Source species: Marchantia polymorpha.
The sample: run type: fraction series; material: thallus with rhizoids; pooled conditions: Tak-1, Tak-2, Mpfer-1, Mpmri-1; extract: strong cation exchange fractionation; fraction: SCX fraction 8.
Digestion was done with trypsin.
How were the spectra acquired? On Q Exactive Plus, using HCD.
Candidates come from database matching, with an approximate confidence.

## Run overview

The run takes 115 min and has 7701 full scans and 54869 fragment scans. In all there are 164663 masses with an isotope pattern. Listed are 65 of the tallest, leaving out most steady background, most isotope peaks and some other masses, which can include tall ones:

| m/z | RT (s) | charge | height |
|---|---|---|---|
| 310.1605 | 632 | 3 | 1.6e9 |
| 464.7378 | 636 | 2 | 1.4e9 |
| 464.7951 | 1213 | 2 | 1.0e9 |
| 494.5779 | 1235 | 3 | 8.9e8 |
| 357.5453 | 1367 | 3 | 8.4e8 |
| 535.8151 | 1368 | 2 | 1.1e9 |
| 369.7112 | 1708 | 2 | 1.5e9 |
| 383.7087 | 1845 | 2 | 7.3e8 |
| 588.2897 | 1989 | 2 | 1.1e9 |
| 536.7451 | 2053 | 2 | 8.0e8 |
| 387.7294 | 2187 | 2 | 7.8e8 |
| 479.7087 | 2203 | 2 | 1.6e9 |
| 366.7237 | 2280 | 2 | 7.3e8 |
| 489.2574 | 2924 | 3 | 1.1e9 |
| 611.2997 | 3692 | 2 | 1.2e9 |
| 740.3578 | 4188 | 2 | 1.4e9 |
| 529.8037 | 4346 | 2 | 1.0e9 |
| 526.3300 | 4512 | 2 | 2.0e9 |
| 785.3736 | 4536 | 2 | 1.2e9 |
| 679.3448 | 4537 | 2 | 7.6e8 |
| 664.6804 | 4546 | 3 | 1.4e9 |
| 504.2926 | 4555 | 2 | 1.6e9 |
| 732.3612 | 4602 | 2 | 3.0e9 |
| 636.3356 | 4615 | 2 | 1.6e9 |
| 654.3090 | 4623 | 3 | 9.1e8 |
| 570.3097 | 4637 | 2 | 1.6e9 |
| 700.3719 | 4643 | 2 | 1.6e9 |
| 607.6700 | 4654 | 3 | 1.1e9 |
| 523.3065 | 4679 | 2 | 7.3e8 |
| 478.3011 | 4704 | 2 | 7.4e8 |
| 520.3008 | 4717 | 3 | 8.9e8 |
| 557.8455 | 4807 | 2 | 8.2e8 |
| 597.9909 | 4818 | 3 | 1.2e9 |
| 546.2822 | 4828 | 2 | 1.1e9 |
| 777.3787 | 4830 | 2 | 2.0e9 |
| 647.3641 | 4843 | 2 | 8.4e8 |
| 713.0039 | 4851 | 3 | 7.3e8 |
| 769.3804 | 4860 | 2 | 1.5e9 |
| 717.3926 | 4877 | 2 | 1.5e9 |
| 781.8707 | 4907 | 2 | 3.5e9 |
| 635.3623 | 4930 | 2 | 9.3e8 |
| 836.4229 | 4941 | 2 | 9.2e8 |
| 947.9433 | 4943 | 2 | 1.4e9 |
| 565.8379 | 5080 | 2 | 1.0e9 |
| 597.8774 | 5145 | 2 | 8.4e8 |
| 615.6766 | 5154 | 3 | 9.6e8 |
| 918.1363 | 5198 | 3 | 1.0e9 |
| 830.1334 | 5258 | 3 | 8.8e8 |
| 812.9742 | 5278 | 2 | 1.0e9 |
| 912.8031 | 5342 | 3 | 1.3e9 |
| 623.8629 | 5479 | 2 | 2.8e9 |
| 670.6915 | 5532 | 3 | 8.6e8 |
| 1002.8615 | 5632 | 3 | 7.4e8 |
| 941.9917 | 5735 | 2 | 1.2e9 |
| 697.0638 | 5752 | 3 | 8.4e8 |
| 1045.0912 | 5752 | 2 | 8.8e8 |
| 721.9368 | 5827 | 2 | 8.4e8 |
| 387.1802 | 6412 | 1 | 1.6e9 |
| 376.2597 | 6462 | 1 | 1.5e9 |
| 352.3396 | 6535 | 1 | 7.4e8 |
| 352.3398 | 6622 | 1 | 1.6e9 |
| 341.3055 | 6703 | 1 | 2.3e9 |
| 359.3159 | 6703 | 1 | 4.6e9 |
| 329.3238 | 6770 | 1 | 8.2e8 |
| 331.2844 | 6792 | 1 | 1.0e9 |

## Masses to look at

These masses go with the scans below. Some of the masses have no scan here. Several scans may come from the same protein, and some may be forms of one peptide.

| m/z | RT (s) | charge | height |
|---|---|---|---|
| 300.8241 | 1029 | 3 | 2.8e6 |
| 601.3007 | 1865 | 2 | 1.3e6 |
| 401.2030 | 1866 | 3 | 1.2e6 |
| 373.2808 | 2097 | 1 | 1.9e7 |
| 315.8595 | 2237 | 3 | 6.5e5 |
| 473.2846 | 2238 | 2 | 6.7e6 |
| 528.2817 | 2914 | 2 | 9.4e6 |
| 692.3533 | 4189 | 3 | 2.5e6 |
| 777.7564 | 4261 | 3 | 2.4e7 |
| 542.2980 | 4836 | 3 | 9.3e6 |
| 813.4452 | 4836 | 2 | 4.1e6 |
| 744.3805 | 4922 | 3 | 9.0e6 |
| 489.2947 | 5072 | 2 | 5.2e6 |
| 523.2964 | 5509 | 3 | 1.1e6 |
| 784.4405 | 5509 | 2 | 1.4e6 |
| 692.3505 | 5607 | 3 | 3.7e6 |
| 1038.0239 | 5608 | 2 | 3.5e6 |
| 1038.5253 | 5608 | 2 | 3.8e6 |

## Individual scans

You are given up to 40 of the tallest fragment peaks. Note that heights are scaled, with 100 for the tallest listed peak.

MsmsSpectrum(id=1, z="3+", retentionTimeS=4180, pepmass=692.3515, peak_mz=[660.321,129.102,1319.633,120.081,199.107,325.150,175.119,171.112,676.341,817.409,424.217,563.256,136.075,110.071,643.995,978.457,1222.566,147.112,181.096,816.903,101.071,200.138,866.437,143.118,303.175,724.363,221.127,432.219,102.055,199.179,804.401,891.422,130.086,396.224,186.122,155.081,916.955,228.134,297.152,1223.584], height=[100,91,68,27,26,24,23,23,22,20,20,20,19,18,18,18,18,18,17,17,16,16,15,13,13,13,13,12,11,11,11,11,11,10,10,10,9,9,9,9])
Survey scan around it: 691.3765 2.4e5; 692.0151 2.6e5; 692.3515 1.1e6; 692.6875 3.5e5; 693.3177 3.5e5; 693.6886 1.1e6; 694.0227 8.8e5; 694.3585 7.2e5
Leading candidate: SGPTVNAKPPFSSQLMEQR isolated at M+1 [99%]
From: Insulin degrading enzyme (MARPO_0021s0007, A0A2R6XDF0)
Fragment matches:
| m/z | ion |
|---|---|
| 101.071 | immonium Q |
| 102.055 | immonium E |
| 120.081 | immonium F |
| 155.081 | int. GP |
| 171.112 | int. PT-CO |
| 175.119 | y1 |
| 181.096 | int. PT-H2O |
| 199.107 | int. PT |
| 200.138 | int. AK |
| 303.175 | y2 |
| 325.150 | b4-H2O |
| 424.217 | b5-H2O |
| 432.219 | y3 |
| 563.256 | y4 |
| 643.995 | y17³⁺ |
| 660.321 | y11²⁺ |
| 676.341 | y5 |
| 724.363 | y12²⁺ |
| 804.401 | y6 |
| 816.903 | y14²⁺ |
| 817.409 | y14²⁺+i |
| 866.437 | y15²⁺ |
| 891.422 | y7 |
| 916.955 | y16²⁺ |
| 978.457 | y8 |
| 1222.566 | y10 |
| 1319.633 | y11 |

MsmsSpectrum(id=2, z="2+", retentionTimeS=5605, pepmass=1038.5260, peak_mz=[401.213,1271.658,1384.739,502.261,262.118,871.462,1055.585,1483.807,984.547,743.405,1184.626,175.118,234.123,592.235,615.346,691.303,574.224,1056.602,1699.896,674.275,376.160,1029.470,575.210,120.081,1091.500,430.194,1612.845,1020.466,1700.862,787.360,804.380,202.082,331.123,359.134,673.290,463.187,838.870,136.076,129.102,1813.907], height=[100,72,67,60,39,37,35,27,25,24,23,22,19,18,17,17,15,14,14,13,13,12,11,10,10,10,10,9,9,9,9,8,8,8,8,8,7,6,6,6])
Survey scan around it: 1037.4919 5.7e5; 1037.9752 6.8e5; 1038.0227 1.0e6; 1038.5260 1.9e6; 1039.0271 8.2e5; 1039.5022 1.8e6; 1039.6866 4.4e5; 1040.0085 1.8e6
Leading candidate: NFNSEVLSEAIQQLTPER isolated at M+1 [99%]
From: Insulin degrading enzyme (MARPO_0021s0007, A0A2R6XDF0)
Fragment matches:
| m/z | ion |
|---|---|
| 120.081 | immonium F |
| 175.118 | y1 |
| 202.082 | int. NS |
| 234.123 | a2 |
| 262.118 | b2 |
| 331.123 | int. NSE |
| 359.134 | b3-NH3 |
| 376.160 | b3 |
| 401.213 | y3 |
| 430.194 | int. NSEV |
| 502.261 | y4 |
| 574.224 | b5-H2O |
| 575.210 | b5-NH3 |
| 592.235 | b5 |
| 615.346 | y5 |
| 673.290 | b6-H2O |
| 674.275 | b6-NH3 |
| 691.303 | b6 |
| 743.405 | y6 |
| 787.360 | b7-NH3 |
| 804.380 | b7 |
| 871.462 | y7 |
| 984.547 | y8 |
| 1020.466 | b9 |
| 1055.585 | y9 |
| 1091.500 | b10 |
| 1184.626 | y10 |
| 1271.658 | y11 |
| 1384.739 | y12 |
| 1483.807 | y13 |
| 1612.845 | y14 |
| 1699.896 | y15 |

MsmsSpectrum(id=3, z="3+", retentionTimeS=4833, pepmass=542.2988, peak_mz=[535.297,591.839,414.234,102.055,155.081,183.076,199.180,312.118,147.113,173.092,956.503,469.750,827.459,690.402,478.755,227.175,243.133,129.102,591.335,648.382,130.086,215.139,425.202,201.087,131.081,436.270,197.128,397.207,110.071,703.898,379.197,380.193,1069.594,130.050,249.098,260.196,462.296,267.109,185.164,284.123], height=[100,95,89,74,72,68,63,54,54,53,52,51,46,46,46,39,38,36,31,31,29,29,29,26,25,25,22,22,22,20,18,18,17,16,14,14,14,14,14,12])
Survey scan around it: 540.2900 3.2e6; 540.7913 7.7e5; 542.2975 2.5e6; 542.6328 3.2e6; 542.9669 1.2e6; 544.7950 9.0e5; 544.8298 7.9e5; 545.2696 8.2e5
Leading candidate: EAELLIEHVETTLK [99%]
From: Insulin degrading enzyme (MARPO_0021s0007, A0A2R6XDF0)
Fragment matches:
| m/z | ion |
|---|---|
| 102.055 | a1 |
| 110.071 | immonium H |
| 129.102 | y1-H2O |
| 130.086 | y1-NH3 |
| 147.113 | y1 |
| 173.092 | a2 |
| 183.076 | b2-H2O |
| 197.128 | int. TL-H2O |
| 199.180 | int. LL-CO |
| 201.087 | b2 |
| 215.139 | int. TL |
| 227.175 | int. LL |
| 243.133 | int. EL |
| 249.098 | int. EH-H2O |
| 260.196 | y2 |
| 267.109 | int. EH |
| 312.118 | b3-H2O |
| 380.193 | int. IEH |
| 414.234 | y7²⁺ |
| 425.202 | b4-H2O |
| 462.296 | y4 |
| 469.750 | y8-H2O²⁺ |
| 478.755 | y8²⁺ |
| 535.297 | y9²⁺ |
| 591.335 | y5 |
| 591.839 | y10²⁺ |
| 648.382 | y11²⁺ |
| 690.402 | y6 |
| 703.898 | y12-H2O²⁺ |
| 827.459 | y7 |
| 956.503 | y8 |
| 1069.594 | y9 |

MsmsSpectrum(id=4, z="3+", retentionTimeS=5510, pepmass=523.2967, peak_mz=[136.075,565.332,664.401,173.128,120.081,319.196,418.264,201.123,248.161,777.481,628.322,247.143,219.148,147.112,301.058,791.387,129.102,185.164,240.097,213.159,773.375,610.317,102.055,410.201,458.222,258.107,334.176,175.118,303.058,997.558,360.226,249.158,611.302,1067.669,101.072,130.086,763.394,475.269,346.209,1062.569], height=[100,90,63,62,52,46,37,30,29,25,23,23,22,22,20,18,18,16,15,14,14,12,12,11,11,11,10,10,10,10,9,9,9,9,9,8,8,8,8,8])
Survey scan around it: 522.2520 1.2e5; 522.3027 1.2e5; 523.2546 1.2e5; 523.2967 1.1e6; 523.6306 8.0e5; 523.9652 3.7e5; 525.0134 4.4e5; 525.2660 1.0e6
Leading candidate: TVEQLGYLVFVATK [99%]
From: Insulin degrading enzyme (MARPO_0021s0007, A0A2R6XDF0)
Fragment matches:
| m/z | ion |
|---|---|
| 101.072 | immonium Q |
| 102.055 | immonium E |
| 120.081 | immonium F |
| 129.102 | y1-H2O |
| 130.086 | y1-NH3 |
| 136.075 | immonium Y |
| 147.112 | y1 |
| 173.128 | a2 |
| 185.164 | int. LV-CO |
| 201.123 | b2 |
| 213.159 | int. LV |
| 219.148 | int. VF-CO |
| 240.097 | int. EQ-H2O |
| 247.143 | int. VF |
| 248.161 | y2 |
| 258.107 | int. EQ |
| 319.196 | y3 |
| 334.176 | int. LGY |
| 346.209 | int. VFV |
| 360.226 | int. LVF |
| 418.264 | y4 |
| 458.222 | b4 |
| 565.332 | y5 |
| 610.317 | b6-H2O |
| 611.302 | b6-NH3 |
| 628.322 | b6 |
| 664.401 | y6 |
| 763.394 | a7 |
| 773.375 | b7-H2O |
| 777.481 | y7 |
| 791.387 | b7 |
| 997.558 | y9 |

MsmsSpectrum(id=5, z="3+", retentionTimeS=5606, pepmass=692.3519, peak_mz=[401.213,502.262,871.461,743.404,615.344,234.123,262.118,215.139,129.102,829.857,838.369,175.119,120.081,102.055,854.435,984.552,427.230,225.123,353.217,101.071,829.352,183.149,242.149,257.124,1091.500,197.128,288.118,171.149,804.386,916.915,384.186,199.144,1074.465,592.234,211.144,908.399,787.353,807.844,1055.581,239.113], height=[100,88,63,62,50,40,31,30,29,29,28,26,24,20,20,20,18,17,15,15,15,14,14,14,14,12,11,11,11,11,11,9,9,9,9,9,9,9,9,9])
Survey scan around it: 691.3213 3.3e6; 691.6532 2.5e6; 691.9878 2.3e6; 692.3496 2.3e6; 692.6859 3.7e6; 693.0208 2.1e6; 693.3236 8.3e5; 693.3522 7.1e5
Leading candidate: NFNSEVLSEAIQQLTPER [99%]
From: Insulin degrading enzyme (MARPO_0021s0007, A0A2R6XDF0)
Fragment matches:
| m/z | ion |
|---|---|
| 101.071 | immonium Q |
| 102.055 | immonium E |
| 120.081 | immonium F |
| 175.119 | y1 |
| 197.128 | int. LT-H2O |
| 215.139 | int. LT |
| 234.123 | a2 |
| 242.149 | int. IQ |
| 257.124 | int. QQ |
| 262.118 | b2 |
| 288.118 | int. SEA |
| 384.186 | y3-NH3 |
| 401.213 | y3 |
| 427.230 | y7-H2O²⁺ |
| 502.262 | y4 |
| 592.234 | b5 |
| 615.344 | y5 |
| 743.404 | y6 |
| 787.353 | b7-NH3 |
| 804.386 | b7 |
| 854.435 | y7-NH3 |
| 871.461 | y7 |
| 984.552 | y8 |
| 1055.581 | y9 |
| 1074.465 | b10-NH3 |
| 1091.500 | b10 |

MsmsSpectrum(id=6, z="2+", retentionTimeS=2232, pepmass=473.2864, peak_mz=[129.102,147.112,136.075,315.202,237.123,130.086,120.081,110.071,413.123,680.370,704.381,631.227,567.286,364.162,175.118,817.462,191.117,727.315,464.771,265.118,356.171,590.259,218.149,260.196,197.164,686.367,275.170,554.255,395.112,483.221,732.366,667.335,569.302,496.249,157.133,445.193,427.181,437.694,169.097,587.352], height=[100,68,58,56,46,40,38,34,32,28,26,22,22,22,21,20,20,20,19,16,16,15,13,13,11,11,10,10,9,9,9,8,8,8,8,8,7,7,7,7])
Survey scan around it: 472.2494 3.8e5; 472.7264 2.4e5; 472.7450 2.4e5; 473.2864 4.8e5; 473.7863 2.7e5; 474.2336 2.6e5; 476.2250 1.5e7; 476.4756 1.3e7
Leading candidate: KIDESLIK [99%]
From: Insulin degrading enzyme (MARPO_0021s0007, A0A2R6XDF0)
Fragment matches:
| m/z | ion |
|---|---|
| 129.102 | y1-H2O |
| 130.086 | y1-NH3 |
| 147.112 | y1 |
| 260.196 | y2 |
| 445.193 | int. IDES |
| 464.771 | precursor-NH3²⁺ |
| 686.367 | b6 |
| 704.381 | y6 |
| 817.462 | y7 |

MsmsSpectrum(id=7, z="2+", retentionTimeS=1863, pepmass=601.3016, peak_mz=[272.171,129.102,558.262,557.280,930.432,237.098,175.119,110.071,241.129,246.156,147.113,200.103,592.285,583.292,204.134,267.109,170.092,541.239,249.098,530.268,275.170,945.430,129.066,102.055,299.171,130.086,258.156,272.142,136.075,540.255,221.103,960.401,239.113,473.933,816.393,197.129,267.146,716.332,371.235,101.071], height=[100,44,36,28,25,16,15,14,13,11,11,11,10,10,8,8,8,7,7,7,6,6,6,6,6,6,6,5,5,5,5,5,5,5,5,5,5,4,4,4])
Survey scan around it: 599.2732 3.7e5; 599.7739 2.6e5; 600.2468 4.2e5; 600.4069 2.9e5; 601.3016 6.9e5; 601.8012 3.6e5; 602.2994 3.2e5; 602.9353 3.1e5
Leading candidate: KWQSADVDPR [90%]
From: Insulin degrading enzyme (MARPO_0021s0007, A0A2R6XDF0)
Fragment matches:
| m/z | ion |
|---|---|
| 101.071 | immonium Q |
| 175.119 | y1 |
| 272.171 | y2 |
| 530.268 | b4 |
| 583.292 | b5-H2O |
| 592.285 | precursor-H2O²⁺ |
| 716.332 | b6 |
| 930.432 | b8 |

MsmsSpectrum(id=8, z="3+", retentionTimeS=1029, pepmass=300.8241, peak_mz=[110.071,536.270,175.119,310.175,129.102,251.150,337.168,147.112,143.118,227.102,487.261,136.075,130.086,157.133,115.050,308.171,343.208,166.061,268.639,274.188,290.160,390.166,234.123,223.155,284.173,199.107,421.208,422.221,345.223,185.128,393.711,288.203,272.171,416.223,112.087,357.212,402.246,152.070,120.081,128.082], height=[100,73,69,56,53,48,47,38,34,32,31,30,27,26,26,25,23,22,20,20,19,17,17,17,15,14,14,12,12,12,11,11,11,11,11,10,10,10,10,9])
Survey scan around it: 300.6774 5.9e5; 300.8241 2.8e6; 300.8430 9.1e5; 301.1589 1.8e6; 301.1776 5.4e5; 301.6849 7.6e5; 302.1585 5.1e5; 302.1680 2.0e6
Leading candidate: GGLHPEYK [99%]
From: Insulin degrading enzyme (MARPO_0021s0007, A0A2R6XDF0)
Fragment matches:
| m/z | ion |
|---|---|
| 110.071 | immonium H |
| 115.050 | b2 |
| 129.102 | y1-H2O |
| 130.086 | y1-NH3 |
| 136.075 | immonium Y |
| 147.112 | y1 |
| 199.107 | int. PE-CO |
| 223.155 | int. LH-CO |
| 227.102 | int. PE |
| 251.150 | int. LH |
| 268.639 | y4²⁺ |
| 308.171 | int. GLH |
| 310.175 | y2 |
| 337.168 | y5²⁺ |
| 390.166 | int. PEY |
| 393.711 | y6²⁺ |
| 421.208 | y3-H2O |
| 422.221 | y7²⁺ |
| 536.270 | y4 |

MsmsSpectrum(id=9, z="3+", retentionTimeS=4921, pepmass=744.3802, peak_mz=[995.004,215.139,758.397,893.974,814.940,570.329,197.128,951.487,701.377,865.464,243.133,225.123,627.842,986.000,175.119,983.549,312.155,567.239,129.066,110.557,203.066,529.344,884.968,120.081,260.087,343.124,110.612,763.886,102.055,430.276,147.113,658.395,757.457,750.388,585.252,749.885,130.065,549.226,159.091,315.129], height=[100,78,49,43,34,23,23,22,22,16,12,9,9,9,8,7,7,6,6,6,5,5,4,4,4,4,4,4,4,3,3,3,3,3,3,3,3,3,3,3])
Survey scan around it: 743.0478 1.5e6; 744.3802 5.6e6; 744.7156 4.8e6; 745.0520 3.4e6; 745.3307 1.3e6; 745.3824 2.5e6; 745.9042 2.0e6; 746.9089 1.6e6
Leading candidate: EISDGTLNFDRPEVEVAALR [99%]
From: Insulin degrading enzyme (MARPO_0021s0007, A0A2R6XDF0)
Fragment matches:
| m/z | ion |
|---|---|
| 102.055 | a1 |
| 120.081 | immonium F |
| 175.119 | y1 |
| 203.066 | int. SD |
| 215.139 | a2 |
| 225.123 | b2-H2O |
| 243.133 | b2 |
| 260.087 | int. SDG |
| 312.155 | b3-H2O |
| 430.276 | y4 |
| 529.344 | y5 |
| 570.329 | y10²⁺ |
| 585.252 | b6-H2O |
| 627.842 | y11²⁺ |
| 701.377 | y12²⁺ |
| 749.885 | y13-NH3²⁺ |
| 750.388 | y13-NH3²⁺+i |
| 757.457 | y7 |
| 758.397 | y13²⁺ |
| 814.940 | y14²⁺ |
| 865.464 | y15²⁺ |
| 884.968 | y16-H2O²⁺ |
| 893.974 | y16²⁺ |
| 951.487 | y17²⁺ |
| 983.549 | y9 |
| 986.000 | y18-H2O²⁺ |
| 995.004 | y18²⁺ |

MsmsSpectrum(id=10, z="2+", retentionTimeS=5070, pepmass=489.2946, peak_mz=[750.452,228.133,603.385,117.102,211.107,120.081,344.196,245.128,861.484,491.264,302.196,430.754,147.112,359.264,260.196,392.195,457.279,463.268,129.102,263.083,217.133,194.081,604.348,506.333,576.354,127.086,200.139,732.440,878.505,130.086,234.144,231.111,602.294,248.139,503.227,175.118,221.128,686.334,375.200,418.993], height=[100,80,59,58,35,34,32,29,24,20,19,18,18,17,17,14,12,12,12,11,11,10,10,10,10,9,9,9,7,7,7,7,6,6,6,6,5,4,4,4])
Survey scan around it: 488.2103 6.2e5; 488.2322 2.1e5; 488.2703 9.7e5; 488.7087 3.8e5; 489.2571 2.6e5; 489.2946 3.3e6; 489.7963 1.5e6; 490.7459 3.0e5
Leading candidate: VQFPFVLK [99%]
From: Insulin degrading enzyme (MARPO_0021s0007, A0A2R6XDF0)
Fragment matches:
| m/z | ion |
|---|---|
| 120.081 | immonium F |
| 129.102 | y1-H2O |
| 130.086 | y1-NH3 |
| 147.112 | y1 |
| 200.139 | a2 |
| 211.107 | b2-NH3 |
| 217.133 | int. FP-CO |
| 228.133 | b2 |
| 245.128 | int. FP |
| 260.196 | y2 |
| 302.196 | y5²⁺ |
| 344.196 | int. PFV |
| 359.264 | y3 |
| 375.200 | b3 |
| 392.195 | int. FPF |
| 457.279 | int. PFVL |
| 491.264 | int. FPFV |
| 506.333 | y4 |
| 602.294 | b5-NH3 |
| 603.385 | y5 |
| 750.452 | y6 |
| 861.484 | y7-NH3 |
| 878.505 | y7 |

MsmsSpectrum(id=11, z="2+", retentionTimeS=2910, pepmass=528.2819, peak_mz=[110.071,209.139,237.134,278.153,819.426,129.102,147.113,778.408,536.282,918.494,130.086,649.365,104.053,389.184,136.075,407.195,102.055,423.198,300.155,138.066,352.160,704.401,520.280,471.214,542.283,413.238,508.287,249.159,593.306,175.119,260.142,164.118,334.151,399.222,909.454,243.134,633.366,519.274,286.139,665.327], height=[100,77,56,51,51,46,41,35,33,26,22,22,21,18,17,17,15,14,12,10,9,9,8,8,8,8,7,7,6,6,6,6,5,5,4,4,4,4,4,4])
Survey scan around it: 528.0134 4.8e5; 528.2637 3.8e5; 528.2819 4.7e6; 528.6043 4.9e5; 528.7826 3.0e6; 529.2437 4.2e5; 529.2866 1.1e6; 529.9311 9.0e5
Leading candidate: HVDALIEMK [99%]
From: Insulin degrading enzyme (MARPO_0021s0007, A0A2R6XDF0)
Fragment matches:
| m/z | ion |
|---|---|
| 102.055 | immonium E |
| 104.053 | immonium M |
| 110.071 | immonium H |
| 129.102 | y1-H2O |
| 130.086 | y1-NH3 |
| 147.113 | y1 |
| 209.139 | a2 |
| 237.134 | b2 |
| 243.134 | int. IE |
| 260.142 | y2-H2O |
| 278.153 | y2 |
| 286.139 | int. VDA |
| 300.155 | int. DAL |
| 334.151 | b3-H2O |
| 352.160 | b3 |
| 389.184 | y3-H2O |
| 399.222 | int. VDAL |
| 407.195 | y3 |
| 413.238 | int. DALI |
| 423.198 | b4 |
| 508.287 | a5 |
| 519.274 | precursor-H2O²⁺ |
| 520.280 | y4 |
| 536.282 | b5 |
| 633.366 | y5 |
| 649.365 | b6 |
| 704.401 | y6 |
| 778.408 | b7 |
| 819.426 | y7 |
| 909.454 | b8 |
| 918.494 | y8 |

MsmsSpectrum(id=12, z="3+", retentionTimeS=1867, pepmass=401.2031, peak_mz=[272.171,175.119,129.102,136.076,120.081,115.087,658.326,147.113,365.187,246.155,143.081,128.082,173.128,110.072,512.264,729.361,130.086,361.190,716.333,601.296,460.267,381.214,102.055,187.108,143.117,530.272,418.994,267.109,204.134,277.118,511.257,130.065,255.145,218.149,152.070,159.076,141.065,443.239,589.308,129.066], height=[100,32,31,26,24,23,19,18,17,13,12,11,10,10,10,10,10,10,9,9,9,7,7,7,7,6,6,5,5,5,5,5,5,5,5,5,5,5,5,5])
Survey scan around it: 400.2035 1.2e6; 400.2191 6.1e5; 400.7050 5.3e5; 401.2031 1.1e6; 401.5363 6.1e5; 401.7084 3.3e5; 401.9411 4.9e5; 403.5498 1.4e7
Same neutral mass as scan 7, in a different charge state and at about the same time. Shared peaks include that scan's b4, b6, y1 and y2.
Leading candidate: KWQSADVDPR [99%]
From: Insulin degrading enzyme (MARPO_0021s0007, A0A2R6XDF0)
Fragment matches:
| m/z | ion |
|---|---|
| 175.119 | y1 |
| 255.145 | y2-NH3 |
| 272.171 | y2 |
| 443.239 | b3 |
| 512.264 | b4-H2O |
| 530.272 | b4 |
| 601.296 | y5 |
| 716.333 | b6 |

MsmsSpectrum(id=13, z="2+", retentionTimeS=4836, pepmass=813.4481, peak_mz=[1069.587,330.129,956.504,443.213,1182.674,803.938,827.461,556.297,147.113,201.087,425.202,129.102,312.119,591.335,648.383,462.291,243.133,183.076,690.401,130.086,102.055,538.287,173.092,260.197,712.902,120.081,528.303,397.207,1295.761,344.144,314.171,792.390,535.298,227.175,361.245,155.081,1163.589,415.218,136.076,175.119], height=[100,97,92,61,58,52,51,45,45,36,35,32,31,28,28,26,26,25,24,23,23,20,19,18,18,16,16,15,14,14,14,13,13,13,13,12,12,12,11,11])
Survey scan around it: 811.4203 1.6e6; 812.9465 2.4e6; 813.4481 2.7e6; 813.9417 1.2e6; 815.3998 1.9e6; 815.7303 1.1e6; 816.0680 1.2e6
Leading candidate: EAELLIEHVETTLK isolated at M+1 [99%]
From: Insulin degrading enzyme (MARPO_0021s0007, A0A2R6XDF0)
Fragment matches:
| m/z | ion |
|---|---|
| 102.055 | a1 |
| 129.102 | y1-H2O |
| 130.086 | y1-NH3 |
| 147.113 | y1 |
| 173.092 | a2 |
| 183.076 | b2-H2O |
| 201.087 | b2 |
| 227.175 | int. LL |
| 243.133 | int. EL |
| 260.197 | y2 |
| 312.119 | b3-H2O |
| 314.171 | int. AEL |
| 330.129 | b3 |
| 361.245 | y3 |
| 415.218 | a4 |
| 425.202 | b4-H2O |
| 443.213 | b4 |
| 462.291 | y4 |
| 528.303 | a5 |
| 535.298 | y9²⁺ |
| 538.287 | b5-H2O |
| 556.297 | b5 |
| 591.335 | y5 |
| 648.383 | y11²⁺ |
| 690.401 | y6 |
| 712.902 | y12²⁺ |
| 803.938 | precursor-H2O²⁺ |
| 827.461 | y7 |
| 956.504 | y8 |
| 1069.587 | y9 |
| 1163.589 | b10 |
| 1182.674 | y10 |
| 1295.761 | y11 |

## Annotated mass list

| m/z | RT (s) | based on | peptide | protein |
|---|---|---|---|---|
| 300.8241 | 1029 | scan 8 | GGLHPEYK | Insulin degrading enzyme (A0A2R6XDF0) |
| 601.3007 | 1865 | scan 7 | KWQSADVDPR | Insulin degrading enzyme (A0A2R6XDF0) |
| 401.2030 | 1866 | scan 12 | KWQSADVDPR | Insulin degrading enzyme (A0A2R6XDF0) |
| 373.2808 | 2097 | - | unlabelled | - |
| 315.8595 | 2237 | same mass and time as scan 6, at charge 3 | KIDESLIK | Insulin degrading enzyme (A0A2R6XDF0) |
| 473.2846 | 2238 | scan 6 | KIDESLIK | Insulin degrading enzyme (A0A2R6XDF0) |
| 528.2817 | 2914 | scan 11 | HVDALIEMK | Insulin degrading enzyme (A0A2R6XDF0) |
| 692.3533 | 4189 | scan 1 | SGPTVNAKPPFSSQLMEQR isolated at M+1 | Insulin degrading enzyme (A0A2R6XDF0) |
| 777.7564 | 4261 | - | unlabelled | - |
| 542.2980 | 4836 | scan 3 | EAELLIEHVETTLK | Insulin degrading enzyme (A0A2R6XDF0) |
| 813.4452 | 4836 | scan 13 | EAELLIEHVETTLK isolated at M+1 | Insulin degrading enzyme (A0A2R6XDF0) |
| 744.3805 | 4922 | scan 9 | EISDGTLNFDRPEVEVAALR | Insulin degrading enzyme (A0A2R6XDF0) |
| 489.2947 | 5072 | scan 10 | VQFPFVLK | Insulin degrading enzyme (A0A2R6XDF0) |
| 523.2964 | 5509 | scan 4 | TVEQLGYLVFVATK | Insulin degrading enzyme (A0A2R6XDF0) |
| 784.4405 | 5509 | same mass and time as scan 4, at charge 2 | TVEQLGYLVFVATK | Insulin degrading enzyme (A0A2R6XDF0) |
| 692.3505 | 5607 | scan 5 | NFNSEVLSEAIQQLTPER | Insulin degrading enzyme (A0A2R6XDF0) |
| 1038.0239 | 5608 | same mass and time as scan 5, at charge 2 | NFNSEVLSEAIQQLTPER | Insulin degrading enzyme (A0A2R6XDF0) |
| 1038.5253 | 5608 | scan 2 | NFNSEVLSEAIQQLTPER isolated at M+1 | Insulin degrading enzyme (A0A2R6XDF0) |

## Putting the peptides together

- Scans 1, 2, 3, 4, 5, 6, 7, 8, 9, 10, 11, 12 and 13: 10 peptides of Insulin degrading enzyme (MARPO_0021s0007, A0A2R6XDF0). These scans cover residues 431-448, 477-494, 518-525, 710-742, 802-815, 863-871, 888-907 and 1006-1013 of its 1013 residues.